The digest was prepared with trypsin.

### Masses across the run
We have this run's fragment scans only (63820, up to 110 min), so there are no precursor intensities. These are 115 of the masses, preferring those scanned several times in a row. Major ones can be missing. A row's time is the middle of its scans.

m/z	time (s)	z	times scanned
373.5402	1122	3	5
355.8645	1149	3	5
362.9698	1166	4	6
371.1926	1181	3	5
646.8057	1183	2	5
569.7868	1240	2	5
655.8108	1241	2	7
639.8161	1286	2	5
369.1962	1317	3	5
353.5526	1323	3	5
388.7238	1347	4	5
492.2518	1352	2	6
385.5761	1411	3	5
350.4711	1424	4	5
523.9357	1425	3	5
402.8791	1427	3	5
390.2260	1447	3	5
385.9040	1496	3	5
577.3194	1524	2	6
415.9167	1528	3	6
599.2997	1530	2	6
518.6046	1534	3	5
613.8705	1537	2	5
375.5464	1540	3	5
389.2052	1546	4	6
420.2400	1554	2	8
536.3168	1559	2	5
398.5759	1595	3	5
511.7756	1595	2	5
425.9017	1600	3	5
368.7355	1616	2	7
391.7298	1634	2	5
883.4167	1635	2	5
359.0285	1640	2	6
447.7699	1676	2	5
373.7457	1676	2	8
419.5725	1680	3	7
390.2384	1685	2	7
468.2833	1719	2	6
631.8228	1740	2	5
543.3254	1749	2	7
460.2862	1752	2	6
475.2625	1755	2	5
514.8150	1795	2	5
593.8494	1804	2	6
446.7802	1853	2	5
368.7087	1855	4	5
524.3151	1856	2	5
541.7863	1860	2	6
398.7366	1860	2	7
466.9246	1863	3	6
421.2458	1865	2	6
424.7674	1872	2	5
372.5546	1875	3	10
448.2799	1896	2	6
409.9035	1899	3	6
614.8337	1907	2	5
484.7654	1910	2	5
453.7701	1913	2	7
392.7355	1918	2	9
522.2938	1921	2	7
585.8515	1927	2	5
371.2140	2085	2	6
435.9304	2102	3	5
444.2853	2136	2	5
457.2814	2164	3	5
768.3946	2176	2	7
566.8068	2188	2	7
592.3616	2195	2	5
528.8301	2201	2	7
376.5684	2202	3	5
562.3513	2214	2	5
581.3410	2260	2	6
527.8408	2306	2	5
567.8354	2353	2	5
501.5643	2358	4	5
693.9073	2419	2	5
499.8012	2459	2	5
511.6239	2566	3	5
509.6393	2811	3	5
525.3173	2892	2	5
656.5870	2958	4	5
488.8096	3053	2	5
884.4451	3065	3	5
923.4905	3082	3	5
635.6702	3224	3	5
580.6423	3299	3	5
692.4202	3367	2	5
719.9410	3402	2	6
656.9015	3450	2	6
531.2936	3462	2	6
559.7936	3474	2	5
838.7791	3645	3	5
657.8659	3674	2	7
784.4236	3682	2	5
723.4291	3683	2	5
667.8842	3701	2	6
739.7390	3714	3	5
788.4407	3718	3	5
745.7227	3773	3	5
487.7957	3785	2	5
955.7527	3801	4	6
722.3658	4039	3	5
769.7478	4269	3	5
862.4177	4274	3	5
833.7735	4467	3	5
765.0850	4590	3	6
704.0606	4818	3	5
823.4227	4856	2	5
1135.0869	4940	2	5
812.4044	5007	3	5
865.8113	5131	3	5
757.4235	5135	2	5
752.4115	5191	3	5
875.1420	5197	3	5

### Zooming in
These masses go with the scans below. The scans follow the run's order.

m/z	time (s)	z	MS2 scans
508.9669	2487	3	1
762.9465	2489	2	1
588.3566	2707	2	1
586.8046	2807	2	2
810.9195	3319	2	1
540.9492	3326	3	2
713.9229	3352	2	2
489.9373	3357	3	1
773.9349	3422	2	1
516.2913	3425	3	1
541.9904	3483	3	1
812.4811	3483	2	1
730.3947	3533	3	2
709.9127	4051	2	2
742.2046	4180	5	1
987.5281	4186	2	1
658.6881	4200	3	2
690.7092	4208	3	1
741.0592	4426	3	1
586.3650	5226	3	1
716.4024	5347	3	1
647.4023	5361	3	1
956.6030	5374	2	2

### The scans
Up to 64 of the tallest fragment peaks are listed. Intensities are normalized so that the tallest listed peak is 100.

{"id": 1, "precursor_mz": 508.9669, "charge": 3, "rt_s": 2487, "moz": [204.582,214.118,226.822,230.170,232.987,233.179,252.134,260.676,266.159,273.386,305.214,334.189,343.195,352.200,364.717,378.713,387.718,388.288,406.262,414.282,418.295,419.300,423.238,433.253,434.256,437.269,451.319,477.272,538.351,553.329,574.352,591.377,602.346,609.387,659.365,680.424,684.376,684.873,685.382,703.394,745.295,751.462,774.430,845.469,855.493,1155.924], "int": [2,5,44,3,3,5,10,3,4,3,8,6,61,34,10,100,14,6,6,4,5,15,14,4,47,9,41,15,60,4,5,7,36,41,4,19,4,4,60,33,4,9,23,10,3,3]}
Interpreted peaks: 685.382 -> b4-H2O, 538.351 -> y2, 434.256 -> b1, 609.387 -> y3, 451.319 -> y1, 602.346 -> b3, 703.394 -> b4, 774.430 -> b5, 680.424 -> y4, 845.469 -> b6, 751.462 -> y5, 305.214 -> whole tag, 591.377 -> y3-H2O, 406.262 -> a1, 574.352 -> a3, 214.118 -> AAA internal, 260.676 -> y2-H2O++
Best hit: [+304.2071]-EPATAAAASK[+304.2071]
Posterior probability: 0.99

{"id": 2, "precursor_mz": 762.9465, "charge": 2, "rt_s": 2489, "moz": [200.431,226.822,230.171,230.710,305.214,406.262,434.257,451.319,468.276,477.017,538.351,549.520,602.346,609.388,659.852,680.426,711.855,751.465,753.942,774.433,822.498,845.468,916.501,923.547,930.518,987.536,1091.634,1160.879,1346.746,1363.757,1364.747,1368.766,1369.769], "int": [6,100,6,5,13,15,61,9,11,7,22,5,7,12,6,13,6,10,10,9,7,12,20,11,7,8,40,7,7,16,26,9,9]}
The same neutral mass as scan 1, in a different charge state and at about the same time. Shared peaks include that scan's b3, b5, b6, y1, y2, y3, y4 and y5.
Interpreted peaks: 434.257 -> b1, 1091.634 -> y9, 538.351 -> y2, 916.501 -> b7, 406.262 -> a1, 680.426 -> y4, 305.214 -> whole tag, 845.468 -> b6, 609.388 -> y3, 923.547 -> y7, 753.942 -> precursor-H2O++, 751.465 -> y5, 774.433 -> b5, 451.319 -> y1, 987.536 -> b8, 822.498 -> y6, 602.346 -> b3
Best hit: [+304.2071]-EPATAAAASK[+304.2071]
Posterior probability: 0.99

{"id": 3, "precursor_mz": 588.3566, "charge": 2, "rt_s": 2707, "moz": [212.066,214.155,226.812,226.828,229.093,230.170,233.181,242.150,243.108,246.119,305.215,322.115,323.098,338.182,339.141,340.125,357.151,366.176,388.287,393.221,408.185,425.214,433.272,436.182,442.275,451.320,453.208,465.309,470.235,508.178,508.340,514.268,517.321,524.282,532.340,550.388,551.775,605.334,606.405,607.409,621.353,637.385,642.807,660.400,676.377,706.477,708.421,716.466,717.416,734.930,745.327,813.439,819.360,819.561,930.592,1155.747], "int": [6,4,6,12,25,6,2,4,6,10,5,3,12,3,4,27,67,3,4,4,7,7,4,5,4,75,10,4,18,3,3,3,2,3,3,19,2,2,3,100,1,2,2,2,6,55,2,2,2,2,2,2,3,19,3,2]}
Interpreted peaks: 607.409 -> y3, 451.320 -> y1, 357.151 -> b3, 706.477 -> y4, 340.125 -> b3-NH3, 229.093 -> b2, 819.561 -> y5, 550.388 -> y2, 470.235 -> b4, 453.208 -> b4-NH3, 243.108 -> NQ internal, 212.066 -> b2-NH3, 305.215 -> whole tag, 214.155 -> QL-CO internal, 242.150 -> QL internal, 339.141 -> b3-H2O, 930.592 -> y6-NH3
Best hit: NNQLVGVK[+304.2071]
Posterior probability: 0.99

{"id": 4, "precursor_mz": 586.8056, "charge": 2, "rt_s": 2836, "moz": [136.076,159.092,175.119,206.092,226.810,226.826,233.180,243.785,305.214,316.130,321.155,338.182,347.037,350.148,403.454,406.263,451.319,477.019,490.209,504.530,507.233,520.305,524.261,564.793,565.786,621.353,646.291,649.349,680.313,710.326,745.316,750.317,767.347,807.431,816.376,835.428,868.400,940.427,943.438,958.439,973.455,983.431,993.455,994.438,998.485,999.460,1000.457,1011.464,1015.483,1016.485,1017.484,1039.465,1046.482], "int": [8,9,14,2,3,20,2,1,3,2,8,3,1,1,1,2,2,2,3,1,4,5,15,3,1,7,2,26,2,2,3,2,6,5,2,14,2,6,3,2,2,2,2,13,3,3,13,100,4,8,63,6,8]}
Interpreted peaks: 649.349 -> b4, 524.261 -> y3, 835.428 -> b5, 175.119 -> y1, 159.092 -> immonium W, 321.155 -> y2-NH3, 136.076 -> immonium Y, 621.353 -> a4, 767.347 -> y6, 807.431 -> a5, 520.305 -> b3, 507.233 -> y3-NH3, 338.182 -> y2, 305.214 -> whole tag, 998.485 -> b6, 710.326 -> y5, 406.263 -> b1, 750.317 -> y6-NH3
Best hit: [+304.2071]-TGGEWYR
Posterior probability: 0.99

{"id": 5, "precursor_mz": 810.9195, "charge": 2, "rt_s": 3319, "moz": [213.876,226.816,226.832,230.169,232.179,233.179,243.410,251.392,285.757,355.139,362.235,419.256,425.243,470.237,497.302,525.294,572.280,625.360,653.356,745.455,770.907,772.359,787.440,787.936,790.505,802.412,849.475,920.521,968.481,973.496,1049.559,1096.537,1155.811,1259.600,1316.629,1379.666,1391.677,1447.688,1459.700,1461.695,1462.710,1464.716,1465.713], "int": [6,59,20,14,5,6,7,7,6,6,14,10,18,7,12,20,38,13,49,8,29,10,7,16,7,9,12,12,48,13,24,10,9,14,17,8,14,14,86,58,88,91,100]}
Interpreted peaks: 653.356 -> b3, 968.481 -> y8, 572.280 -> y4, 1049.559 -> b7, 525.294 -> b2, 362.235 -> b1, 1259.600 -> y10, 625.360 -> a3, 920.521 -> b6, 849.475 -> b5, 497.302 -> a2, 772.359 -> y6, 1096.537 -> y9, 802.412 -> precursor-NH3++
Best hit: [+304.2071]-GYQPVAEYAYR
Posterior probability: 0.99

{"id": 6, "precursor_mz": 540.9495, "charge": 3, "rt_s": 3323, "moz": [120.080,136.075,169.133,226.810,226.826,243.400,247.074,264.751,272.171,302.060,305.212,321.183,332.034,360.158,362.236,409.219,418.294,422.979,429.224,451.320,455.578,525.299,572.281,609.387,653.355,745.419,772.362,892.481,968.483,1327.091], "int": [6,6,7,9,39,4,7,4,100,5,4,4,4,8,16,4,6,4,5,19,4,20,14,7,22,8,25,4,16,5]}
The same neutral mass as scan 5, at another charge and at about the same time. Recurring here: that scan's b1, b2, b3, y4, y6 and y8.
Interpreted peaks: 772.362 -> y6, 653.355 -> b3, 525.299 -> b2, 968.483 -> y8, 362.236 -> b1, 572.281 -> y4, 136.075 -> immonium Y, 305.212 -> whole tag, 409.219 -> y3
Best hit: [+304.2071]-GYQPVAEYAYR
Posterior probability: 0.99

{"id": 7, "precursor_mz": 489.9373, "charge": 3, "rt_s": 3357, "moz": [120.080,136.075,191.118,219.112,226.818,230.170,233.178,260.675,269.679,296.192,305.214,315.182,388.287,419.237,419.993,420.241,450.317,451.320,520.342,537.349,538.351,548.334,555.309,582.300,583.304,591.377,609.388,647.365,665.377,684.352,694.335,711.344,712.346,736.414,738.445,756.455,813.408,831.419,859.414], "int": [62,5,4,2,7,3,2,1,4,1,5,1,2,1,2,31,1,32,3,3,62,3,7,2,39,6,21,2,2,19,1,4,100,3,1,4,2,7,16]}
Interpreted peaks: 712.346 -> b3, 538.351 -> y2, 120.080 -> immonium F, 583.304 -> b2, 451.320 -> y1, 420.241 -> b1, 609.388 -> y3, 684.352 -> a3, 859.414 -> b4, 555.309 -> a2, 831.419 -> a4, 591.377 -> y3-H2O, 305.214 -> whole tag, 136.075 -> immonium Y, 269.679 -> y2++, 756.455 -> y4, 191.118 -> FA-CO internal, 520.342 -> y2-H2O, 219.112 -> FA internal, 296.192 -> y3-H2O++, 694.335 -> b3-H2O, 260.675 -> y2-H2O++, 738.445 -> y4-H2O
Best hit: [+304.2071]-DYEFASK[+304.2071]
Posterior probability: 0.99

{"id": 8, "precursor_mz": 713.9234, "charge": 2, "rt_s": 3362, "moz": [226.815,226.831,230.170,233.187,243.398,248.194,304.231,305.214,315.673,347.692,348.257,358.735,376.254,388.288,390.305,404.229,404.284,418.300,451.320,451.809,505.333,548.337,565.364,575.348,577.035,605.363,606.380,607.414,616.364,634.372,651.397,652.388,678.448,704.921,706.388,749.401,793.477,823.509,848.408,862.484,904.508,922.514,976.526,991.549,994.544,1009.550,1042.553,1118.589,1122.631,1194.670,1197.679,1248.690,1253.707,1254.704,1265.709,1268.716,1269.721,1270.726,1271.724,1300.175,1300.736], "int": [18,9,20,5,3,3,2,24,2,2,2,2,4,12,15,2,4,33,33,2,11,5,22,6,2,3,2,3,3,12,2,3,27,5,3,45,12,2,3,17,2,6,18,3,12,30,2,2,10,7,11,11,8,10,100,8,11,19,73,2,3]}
Interpreted peaks: 749.401 -> b4, 418.300 -> b1, 451.320 -> y1, 1009.550 -> y6, 678.448 -> y3, 305.214 -> whole tag, 565.364 -> y2, 976.526 -> b6, 862.484 -> b5, 390.305 -> a1, 793.477 -> y4, 634.372 -> b3, 505.333 -> b2, 922.514 -> y5, 704.921 -> precursor-H2O++, 548.337 -> y2-NH3, 616.364 -> b3-H2O, 991.549 -> y6-H2O, 904.508 -> y5-H2O, 606.380 -> a3
Best hit: [+304.2071]-LSEDLNK[+304.2071]
Posterior probability: 0.99

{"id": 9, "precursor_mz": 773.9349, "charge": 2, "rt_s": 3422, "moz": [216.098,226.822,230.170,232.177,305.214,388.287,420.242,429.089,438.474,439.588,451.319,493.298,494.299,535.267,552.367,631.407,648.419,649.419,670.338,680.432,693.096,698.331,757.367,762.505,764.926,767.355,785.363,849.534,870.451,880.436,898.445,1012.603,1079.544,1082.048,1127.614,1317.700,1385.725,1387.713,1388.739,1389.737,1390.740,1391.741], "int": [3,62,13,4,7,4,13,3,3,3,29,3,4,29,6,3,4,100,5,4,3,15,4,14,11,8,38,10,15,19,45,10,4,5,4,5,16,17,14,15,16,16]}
Interpreted peaks: 649.419 -> y3, 898.445 -> b5, 785.363 -> b4, 451.319 -> y1, 535.267 -> b2, 880.436 -> b5-H2O, 698.331 -> b3, 870.451 -> a5, 762.505 -> y4, 420.242 -> b1, 764.926 -> precursor-H2O++, 849.534 -> y5, 1012.603 -> y6, 767.355 -> b4-H2O, 305.214 -> whole tag, 552.367 -> y2, 670.338 -> a3, 757.367 -> a4, 631.407 -> y3-H2O
Best hit: [+304.2071]-DDYSLPTK[+304.2071]
Posterior probability: 0.99

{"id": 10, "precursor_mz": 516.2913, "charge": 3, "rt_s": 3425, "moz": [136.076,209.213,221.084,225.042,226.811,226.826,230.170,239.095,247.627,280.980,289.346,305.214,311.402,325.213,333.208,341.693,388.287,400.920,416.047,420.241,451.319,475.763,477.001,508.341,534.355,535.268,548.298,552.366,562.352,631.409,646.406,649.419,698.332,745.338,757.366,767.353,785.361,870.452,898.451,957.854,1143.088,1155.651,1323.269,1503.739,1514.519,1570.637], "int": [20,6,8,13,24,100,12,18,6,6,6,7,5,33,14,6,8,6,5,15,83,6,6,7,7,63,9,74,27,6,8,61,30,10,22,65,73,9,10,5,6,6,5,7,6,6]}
The same neutral mass as scan 9, at another charge and at about the same time. Recurring here: scan 9's b1, b2, b3, b4, b5, y1, y2 and y3.
Interpreted peaks: 451.319 -> y1, 552.366 -> y2, 785.361 -> b4, 767.353 -> b4-H2O, 535.268 -> b2, 649.419 -> y3, 325.213 -> y3++, 698.332 -> b3, 757.366 -> a4, 136.076 -> immonium Y, 420.241 -> b1, 898.451 -> b5, 870.452 -> a5, 534.355 -> y2-H2O, 305.214 -> whole tag, 631.409 -> y3-H2O
Best hit: [+304.2071]-DDYSLPTK[+304.2071]
Posterior probability: 0.99

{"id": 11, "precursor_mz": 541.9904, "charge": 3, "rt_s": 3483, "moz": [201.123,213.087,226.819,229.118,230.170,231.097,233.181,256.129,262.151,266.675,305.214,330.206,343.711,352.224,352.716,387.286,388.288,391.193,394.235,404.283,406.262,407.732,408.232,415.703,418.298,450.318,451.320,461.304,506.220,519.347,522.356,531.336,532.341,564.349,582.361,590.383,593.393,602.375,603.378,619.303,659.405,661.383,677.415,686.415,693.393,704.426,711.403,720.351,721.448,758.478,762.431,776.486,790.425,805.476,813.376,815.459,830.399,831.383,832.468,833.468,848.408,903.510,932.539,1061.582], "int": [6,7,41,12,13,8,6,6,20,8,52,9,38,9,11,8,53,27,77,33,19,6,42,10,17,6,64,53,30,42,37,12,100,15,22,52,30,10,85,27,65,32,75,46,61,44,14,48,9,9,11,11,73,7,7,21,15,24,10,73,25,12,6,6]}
Interpreted peaks: 532.341 -> b2, 790.425 -> b4, 451.320 -> y1, 305.214 -> whole tag, 704.426 -> y4-NH3, 522.356 -> y2, 661.383 -> b3, 593.393 -> y3, 418.298 -> b1, 903.510 -> b5, 762.431 -> a4, 352.716 -> y4-NH3++, 721.448 -> y4
Best hit: [+304.2071]-INEEIQAAK[+304.2071]
Posterior probability: 0.99
Probably co-isolated: [+304.2071]-TLASVQTLDESR/3 at m/z 541.97, with 262.151 -> y2, 391.193 -> y3, 506.220 -> y4, 519.347 -> b2, 590.383 -> b3, 619.303 -> y5, 677.415 -> b4, 720.351 -> y6, 776.486 -> b5, 848.408 -> y7

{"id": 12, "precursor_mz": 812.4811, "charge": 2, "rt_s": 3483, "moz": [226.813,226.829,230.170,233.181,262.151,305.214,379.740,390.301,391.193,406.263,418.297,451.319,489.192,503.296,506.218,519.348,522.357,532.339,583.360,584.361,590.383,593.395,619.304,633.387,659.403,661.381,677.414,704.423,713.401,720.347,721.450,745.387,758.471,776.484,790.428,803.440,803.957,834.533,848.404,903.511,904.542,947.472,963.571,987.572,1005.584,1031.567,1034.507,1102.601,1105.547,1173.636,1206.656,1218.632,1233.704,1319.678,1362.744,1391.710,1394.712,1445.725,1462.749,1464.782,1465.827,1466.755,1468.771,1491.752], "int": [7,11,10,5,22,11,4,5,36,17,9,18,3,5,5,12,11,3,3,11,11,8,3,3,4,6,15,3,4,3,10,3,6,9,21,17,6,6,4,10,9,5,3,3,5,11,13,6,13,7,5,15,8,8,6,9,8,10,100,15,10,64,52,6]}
Same neutral mass as scan 11, in a different charge state and at about the same time. Recurring here: that scan's b2, b3, b4, b5, y1, y2, y3 and y4.
Interpreted peaks: 790.428 -> b4, 451.319 -> y1, 305.214 -> whole tag, 1031.567 -> b6, 522.357 -> y2, 721.450 -> y4, 903.511 -> b5, 418.297 -> b1, 593.395 -> y3, 1173.636 -> b8, 803.957 -> precursor-NH3++, 834.533 -> y5, 661.381 -> b3, 1102.601 -> b7, 1206.656 -> y8, 390.301 -> a1, 963.571 -> y6, 532.339 -> b2, 704.423 -> y4-NH3, 633.387 -> a3
Best hit: [+304.2071]-INEEIQAAK[+304.2071]
Posterior probability: 0.99
Probably co-isolated: [+304.2071]-TLASVQTLDESR/2 at m/z 812.45, with 262.151 -> y2, 391.193 -> y3, 506.218 -> y4, 519.348 -> b2, 590.383 -> b3, 619.304 -> y5, 677.414 -> b4, 720.347 -> y6, 776.484 -> b5, 848.404 -> y7, 904.542 -> b6, 947.472 -> y8, 1005.584 -> b7, 1034.507 -> y9, 1105.547 -> y10, 1218.632 -> y11, 1233.704 -> b9, 1362.744 -> b10

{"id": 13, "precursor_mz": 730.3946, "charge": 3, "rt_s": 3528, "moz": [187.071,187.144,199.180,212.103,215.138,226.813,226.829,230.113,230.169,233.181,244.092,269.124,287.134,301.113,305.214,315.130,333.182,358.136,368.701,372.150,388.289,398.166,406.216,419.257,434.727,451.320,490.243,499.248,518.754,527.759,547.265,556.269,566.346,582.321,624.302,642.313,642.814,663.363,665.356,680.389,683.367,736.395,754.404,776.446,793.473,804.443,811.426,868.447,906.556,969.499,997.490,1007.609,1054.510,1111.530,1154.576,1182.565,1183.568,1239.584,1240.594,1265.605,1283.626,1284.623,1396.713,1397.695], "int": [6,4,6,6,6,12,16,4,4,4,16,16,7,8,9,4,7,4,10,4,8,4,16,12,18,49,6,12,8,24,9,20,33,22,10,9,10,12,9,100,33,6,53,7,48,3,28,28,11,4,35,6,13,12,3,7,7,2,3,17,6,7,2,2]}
Interpreted peaks: 680.389 -> y3, 754.404 -> b4, 451.320 -> y1, 793.473 -> y4, 997.490 -> b7, 683.367 -> b3, 566.346 -> y2, 811.426 -> b5, 868.447 -> b6, 582.321 -> b2, 1265.605 -> b11-H2O, 244.092 -> GGE internal, 1054.510 -> b8, 1111.530 -> b9, 663.363 -> y3-NH3, 419.257 -> b1, 906.556 -> y5, 665.356 -> b3-H2O, 305.214 -> whole tag, 301.113 -> GGEG internal, 1284.623 -> b11 iso1, 287.134 -> TAGG internal, 1183.568 -> b10 iso1, 1182.565 -> b10, 776.446 -> y4-NH3, 1007.609 -> y6, 736.395 -> b4-H2O, 212.103 -> TAG-H2O internal, 215.138 -> TL internal, 1283.626 -> b11, 187.071 -> GE internal, 969.499 -> a7, 315.130 -> AGGE internal, 187.144 -> TL-CO internal, 230.113 -> TAG internal, 1154.576 -> a10, 1396.713 -> b12
Best hit: [+304.2071]-NYTAGGEGGATLINDK[+304.2071]
Posterior probability: 0.99

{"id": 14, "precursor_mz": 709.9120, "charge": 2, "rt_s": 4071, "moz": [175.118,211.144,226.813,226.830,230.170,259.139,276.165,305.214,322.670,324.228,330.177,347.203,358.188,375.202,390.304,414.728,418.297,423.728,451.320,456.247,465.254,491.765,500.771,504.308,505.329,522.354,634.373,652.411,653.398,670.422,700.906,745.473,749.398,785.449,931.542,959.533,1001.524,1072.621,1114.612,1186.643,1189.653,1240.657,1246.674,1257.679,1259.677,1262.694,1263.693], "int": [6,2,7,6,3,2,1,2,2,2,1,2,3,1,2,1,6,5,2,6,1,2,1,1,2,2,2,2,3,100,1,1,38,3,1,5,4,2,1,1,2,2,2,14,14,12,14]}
Interpreted peaks: 670.422 -> y6, 749.398 -> b4, 418.297 -> b1, 175.118 -> y1, 959.533 -> b6, 1001.524 -> y9, 653.398 -> y6-NH3, 785.449 -> y7, 390.304 -> a1, 652.411 -> y6-H2O, 305.214 -> whole tag, 211.144 -> PL internal, 634.373 -> b3, 324.228 -> PLL internal, 347.203 -> y3, 259.139 -> y2-NH3, 1072.621 -> b7, 505.329 -> b2, 700.906 -> precursor-H2O++, 931.542 -> a6, 276.165 -> y2, 330.177 -> y3-NH3
Best hit: [+304.2071]-LSEDPLLATR
Posterior probability: 0.99

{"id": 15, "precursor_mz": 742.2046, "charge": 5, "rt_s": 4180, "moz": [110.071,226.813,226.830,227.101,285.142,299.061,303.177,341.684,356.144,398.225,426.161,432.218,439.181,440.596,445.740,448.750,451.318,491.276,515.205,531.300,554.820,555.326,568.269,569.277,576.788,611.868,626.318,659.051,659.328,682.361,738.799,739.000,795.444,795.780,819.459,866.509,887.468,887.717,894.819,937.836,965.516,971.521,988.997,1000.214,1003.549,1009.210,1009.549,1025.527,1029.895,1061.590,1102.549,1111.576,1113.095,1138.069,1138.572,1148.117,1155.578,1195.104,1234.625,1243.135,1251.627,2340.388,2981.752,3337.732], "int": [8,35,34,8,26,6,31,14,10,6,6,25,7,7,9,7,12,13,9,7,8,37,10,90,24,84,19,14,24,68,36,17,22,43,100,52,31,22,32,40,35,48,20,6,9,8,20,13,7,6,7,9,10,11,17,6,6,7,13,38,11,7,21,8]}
Interpreted peaks: 819.459 -> b18+++, 569.277 -> y4, 611.868 -> b6++, 682.361 -> y5, 866.509 -> b11++, 971.521 -> b22+++, 795.780 -> b17+++, 937.836 -> b21+++, 1243.135 -> y22++, 555.326 -> b5++, 738.799 -> precursor-NH3^5, 894.819 -> b20+++, 303.177 -> y2, 285.142 -> y4++, 432.218 -> y3, 659.328 -> y17+++, 795.444 -> y6, 1009.549 -> b23+++ iso1, 626.318 -> y10++, 739.000 -> precursor-NH3^5 iso1, 1138.572 -> y20++ iso1, 659.051 -> b13+++, 341.684 -> y5++, 1025.527 -> y8, 491.276 -> b2, 1251.627 -> y10, 1138.069 -> y20++, 356.144 -> PEE internal, 227.101 -> PE internal, 1009.210 -> b23+++, 110.071 -> immonium H, 448.750 -> y7++, 1029.895 -> y25+++, 1102.549 -> y19++, 398.225 -> y6++
Best hit: [+304.2071]-ADEGK[+304.2071]LPLALDSRPPSEAPEETLLHEQR
Posterior probability: 0.99

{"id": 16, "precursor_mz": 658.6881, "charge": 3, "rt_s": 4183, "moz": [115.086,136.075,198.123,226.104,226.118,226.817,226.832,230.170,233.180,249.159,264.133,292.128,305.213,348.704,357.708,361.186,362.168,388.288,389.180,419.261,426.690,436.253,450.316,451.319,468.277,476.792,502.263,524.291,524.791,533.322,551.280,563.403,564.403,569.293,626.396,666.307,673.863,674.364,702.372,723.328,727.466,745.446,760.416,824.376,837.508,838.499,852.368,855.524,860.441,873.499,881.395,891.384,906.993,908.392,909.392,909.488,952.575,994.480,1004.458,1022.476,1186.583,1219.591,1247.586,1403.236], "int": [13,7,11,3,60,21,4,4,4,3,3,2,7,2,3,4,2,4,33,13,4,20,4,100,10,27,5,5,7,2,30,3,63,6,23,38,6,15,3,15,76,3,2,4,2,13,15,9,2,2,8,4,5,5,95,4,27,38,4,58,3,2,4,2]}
Interpreted peaks: 451.319 -> y1, 909.392 -> b6, 727.466 -> y3, 564.403 -> y2, 226.118 -> PQ internal, 1022.476 -> b7, 994.480 -> a7, 666.307 -> b3, 389.180 -> PQY internal, 551.280 -> b2, 476.792 -> y5++, 952.575 -> y5, 436.253 -> b1, 852.368 -> b5, 723.328 -> b4, 838.499 -> y4-NH3, 198.123 -> PQ-CO internal, 468.277 -> y5-NH3++, 855.524 -> y4, 881.395 -> a6, 136.075 -> immonium Y, 305.213 -> whole tag, 502.263 -> LPQY internal, 1247.586 -> b9, 1004.458 -> b7-H2O, 891.384 -> b6-H2O, 824.376 -> a5, 264.133 -> QY-CO internal, 837.508 -> y4-H2O, 1219.591 -> a9, 292.128 -> QY internal
Best hit: [+304.2071]-MDN[+0.9840]GEGLPQYIK[+304.2071]
Posterior probability: 0.99

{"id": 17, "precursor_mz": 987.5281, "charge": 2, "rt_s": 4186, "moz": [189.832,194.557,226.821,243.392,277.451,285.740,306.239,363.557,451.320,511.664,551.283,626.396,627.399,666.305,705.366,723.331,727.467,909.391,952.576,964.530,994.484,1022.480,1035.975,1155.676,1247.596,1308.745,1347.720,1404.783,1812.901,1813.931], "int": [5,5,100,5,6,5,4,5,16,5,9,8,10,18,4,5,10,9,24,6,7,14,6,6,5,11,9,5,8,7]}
Same neutral mass as scan 16, in a different charge state and at about the same time. Shared peaks include that scan's b3, b4, b6, b7, b9, y1, y3 and y5.
Interpreted peaks: 952.576 -> y5, 666.305 -> b3, 451.320 -> y1, 1022.480 -> b7, 1308.745 -> y9, 727.467 -> y3, 909.391 -> b6, 551.283 -> b2, 994.484 -> a7, 723.331 -> b4, 1247.596 -> b9
Best hit: [+304.2071]-MDN[+0.9840]GEGLPQYIK[+304.2071]
Posterior probability: 0.99

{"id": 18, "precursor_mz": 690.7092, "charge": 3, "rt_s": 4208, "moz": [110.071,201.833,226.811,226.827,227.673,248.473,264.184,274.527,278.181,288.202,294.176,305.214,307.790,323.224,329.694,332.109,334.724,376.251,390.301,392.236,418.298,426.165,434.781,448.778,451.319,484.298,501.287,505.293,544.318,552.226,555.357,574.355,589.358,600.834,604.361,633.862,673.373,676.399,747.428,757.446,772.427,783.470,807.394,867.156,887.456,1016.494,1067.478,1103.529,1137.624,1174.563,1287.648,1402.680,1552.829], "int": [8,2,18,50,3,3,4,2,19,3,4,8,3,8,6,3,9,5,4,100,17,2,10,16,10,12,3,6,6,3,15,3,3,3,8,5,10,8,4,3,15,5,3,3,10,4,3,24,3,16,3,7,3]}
Interpreted peaks: 392.236 -> b4++, 1103.529 -> y9, 278.181 -> b2++, 418.298 -> b1, 448.778 -> b5++, 1174.563 -> y10, 555.357 -> b2, 772.427 -> y6, 484.298 -> b6++, 887.456 -> y7, 334.724 -> b3++, 305.214 -> whole tag, 110.071 -> immonium H, 1402.680 -> y12, 544.318 -> y4, 783.470 -> b4, 390.301 -> a1, 1016.494 -> y8, 1287.648 -> y11, 288.202 -> y2, 332.109 -> SED internal
Best hit: [+304.2071]-LHLDLASEDVEQQIR
Posterior probability: 0.70
Other candidates: [+304.2071]-LHLDLASEDVEQQLR (0.30)
Leucine and isoleucine cannot be told apart here.

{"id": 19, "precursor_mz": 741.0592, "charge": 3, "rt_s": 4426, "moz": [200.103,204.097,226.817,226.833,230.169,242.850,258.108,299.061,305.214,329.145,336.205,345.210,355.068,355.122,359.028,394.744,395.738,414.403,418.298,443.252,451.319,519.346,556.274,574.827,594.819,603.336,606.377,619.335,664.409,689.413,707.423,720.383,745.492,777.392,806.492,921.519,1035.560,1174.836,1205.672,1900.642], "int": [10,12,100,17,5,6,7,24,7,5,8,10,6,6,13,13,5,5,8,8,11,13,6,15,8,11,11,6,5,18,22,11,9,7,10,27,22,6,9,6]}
Interpreted peaks: 921.519 -> b6, 707.423 -> b4, 1035.560 -> b7, 689.413 -> b4-H2O, 519.346 -> b2, 204.097 -> y2, 606.377 -> b3, 806.492 -> b5, 1205.672 -> b9, 418.298 -> b1, 305.214 -> whole tag, 258.108 -> y3-NH3, 329.145 -> VDN internal
Best hit: [+304.2071]-LTSTVDNLGVAQENLSAAN
Posterior probability: 0.99

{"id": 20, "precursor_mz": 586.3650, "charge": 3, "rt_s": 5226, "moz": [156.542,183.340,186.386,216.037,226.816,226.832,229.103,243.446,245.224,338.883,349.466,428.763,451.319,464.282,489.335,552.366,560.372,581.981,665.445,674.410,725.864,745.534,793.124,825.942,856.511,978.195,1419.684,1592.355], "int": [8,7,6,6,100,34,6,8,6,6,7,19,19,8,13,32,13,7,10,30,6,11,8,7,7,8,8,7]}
Interpreted peaks: 552.366 -> y2, 674.410 -> b4, 451.319 -> y1, 560.372 -> b3, 489.335 -> b2, 665.445 -> y3, 856.511 -> b6-H2O
Best hit: [+304.2071]-LAANLSAFITK[+304.2071]
Posterior probability: 0.99

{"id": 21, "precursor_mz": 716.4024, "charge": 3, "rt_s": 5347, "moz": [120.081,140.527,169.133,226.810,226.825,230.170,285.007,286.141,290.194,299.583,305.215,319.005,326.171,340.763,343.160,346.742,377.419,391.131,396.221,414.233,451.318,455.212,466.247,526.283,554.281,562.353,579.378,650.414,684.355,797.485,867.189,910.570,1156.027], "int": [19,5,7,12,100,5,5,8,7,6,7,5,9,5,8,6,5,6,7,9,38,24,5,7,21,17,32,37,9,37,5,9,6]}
Interpreted peaks: 451.318 -> y1, 797.485 -> y4, 650.414 -> y3, 579.378 -> y2, 455.212 -> PVEE internal, 554.281 -> PVEEV internal, 120.081 -> immonium F, 562.353 -> y2-NH3, 910.570 -> y5, 684.355 -> b7, 326.171 -> PVE internal, 343.160 -> b4, 286.141 -> b3, 305.215 -> whole tag, 290.194 -> y2++
Best hit: GDLGVEIPVEEVIFAQK[+304.2071]
Posterior probability: 0.99

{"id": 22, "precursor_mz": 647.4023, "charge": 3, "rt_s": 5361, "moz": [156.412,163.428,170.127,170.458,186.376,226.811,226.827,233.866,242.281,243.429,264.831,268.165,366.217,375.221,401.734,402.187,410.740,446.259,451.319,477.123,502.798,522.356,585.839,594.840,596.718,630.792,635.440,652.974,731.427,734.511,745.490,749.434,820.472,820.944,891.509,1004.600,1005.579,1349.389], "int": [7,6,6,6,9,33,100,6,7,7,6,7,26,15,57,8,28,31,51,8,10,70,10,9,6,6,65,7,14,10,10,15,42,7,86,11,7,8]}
Interpreted peaks: 891.509 -> b6, 522.356 -> y2, 635.440 -> y3, 451.319 -> y1, 820.472 -> b5, 749.434 -> b4, 731.427 -> b4-H2O, 1004.600 -> b7, 734.511 -> y4
Best hit: [+304.2071]-TTLT[+27.9949]AAITTVLAK[+304.2071]
Posterior probability: 0.30
Other candidates: [+304.2071]-TT[+27.9949]LTAAITTVLAK[+304.2071] (0.30); [+304.2071]-T[+27.9949]TLTAAITTVLAK[+304.2071] (0.30)
Positional isomers that this scan does not fully resolve.

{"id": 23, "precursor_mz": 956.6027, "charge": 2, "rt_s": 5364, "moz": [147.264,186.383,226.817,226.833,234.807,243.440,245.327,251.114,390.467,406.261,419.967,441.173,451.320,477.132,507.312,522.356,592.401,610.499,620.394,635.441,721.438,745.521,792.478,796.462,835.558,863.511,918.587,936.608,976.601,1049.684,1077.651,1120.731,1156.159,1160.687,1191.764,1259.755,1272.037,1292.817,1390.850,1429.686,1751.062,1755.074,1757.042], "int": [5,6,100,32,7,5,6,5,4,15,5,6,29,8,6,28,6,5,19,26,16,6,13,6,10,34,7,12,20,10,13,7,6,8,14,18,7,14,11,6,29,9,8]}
Interpreted peaks: 863.511 -> b6, 451.320 -> y1, 522.356 -> y2, 635.441 -> y3, 976.601 -> b7, 620.394 -> b3, 1259.755 -> b10-H2O, 721.438 -> b4, 406.261 -> b1, 1292.817 -> y10, 1191.764 -> y9, 1077.651 -> b8, 792.478 -> b5, 936.608 -> y6, 1390.850 -> b11, 835.558 -> y5, 1049.684 -> y7, 1160.687 -> b9-H2O, 1120.731 -> y8, 918.587 -> y6-H2O, 592.401 -> a3, 507.312 -> b2
Best hit: [+304.2071]-TTLTAAITTVLAK[+304.2071]
Posterior probability: 0.99

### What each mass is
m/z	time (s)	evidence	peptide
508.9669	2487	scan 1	[+304.2071]-EPATAAAASK[+304.2071]
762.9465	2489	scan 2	[+304.2071]-EPATAAAASK[+304.2071]
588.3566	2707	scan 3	NNQLVGVK[+304.2071]
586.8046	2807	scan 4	[+304.2071]-TGGEWYR
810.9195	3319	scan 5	[+304.2071]-GYQPVAEYAYR
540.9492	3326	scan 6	[+304.2071]-GYQPVAEYAYR
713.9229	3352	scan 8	[+304.2071]-LSEDLNK[+304.2071]
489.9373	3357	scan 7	[+304.2071]-DYEFASK[+304.2071]
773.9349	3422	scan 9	[+304.2071]-DDYSLPTK[+304.2071]
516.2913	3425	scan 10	[+304.2071]-DDYSLPTK[+304.2071]
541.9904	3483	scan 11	[+304.2071]-INEEIQAAK[+304.2071]
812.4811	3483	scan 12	[+304.2071]-INEEIQAAK[+304.2071]
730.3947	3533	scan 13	[+304.2071]-NYTAGGEGGATLINDK[+304.2071]
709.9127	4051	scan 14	[+304.2071]-LSEDPLLATR
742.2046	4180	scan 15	[+304.2071]-ADEGK[+304.2071]LPLALDSRPPSEAPEETLLHEQR
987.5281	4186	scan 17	[+304.2071]-MDN[+0.9840]GEGLPQYIK[+304.2071]
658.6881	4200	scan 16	[+304.2071]-MDN[+0.9840]GEGLPQYIK[+304.2071]
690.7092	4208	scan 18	[+304.2071]-LHLDLASEDVEQQIR (I or L uncertain)
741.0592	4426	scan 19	[+304.2071]-LTSTVDNLGVAQENLSAAN
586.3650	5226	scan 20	[+304.2071]-LAANLSAFITK[+304.2071]
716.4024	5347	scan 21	GDLGVEIPVEEVIFAQK[+304.2071]
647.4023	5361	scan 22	[+304.2071]-TTLT[+27.9949]AAITTVLAK[+304.2071] (site uncertain)
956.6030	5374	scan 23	[+304.2071]-TTLTAAITTVLAK[+304.2071]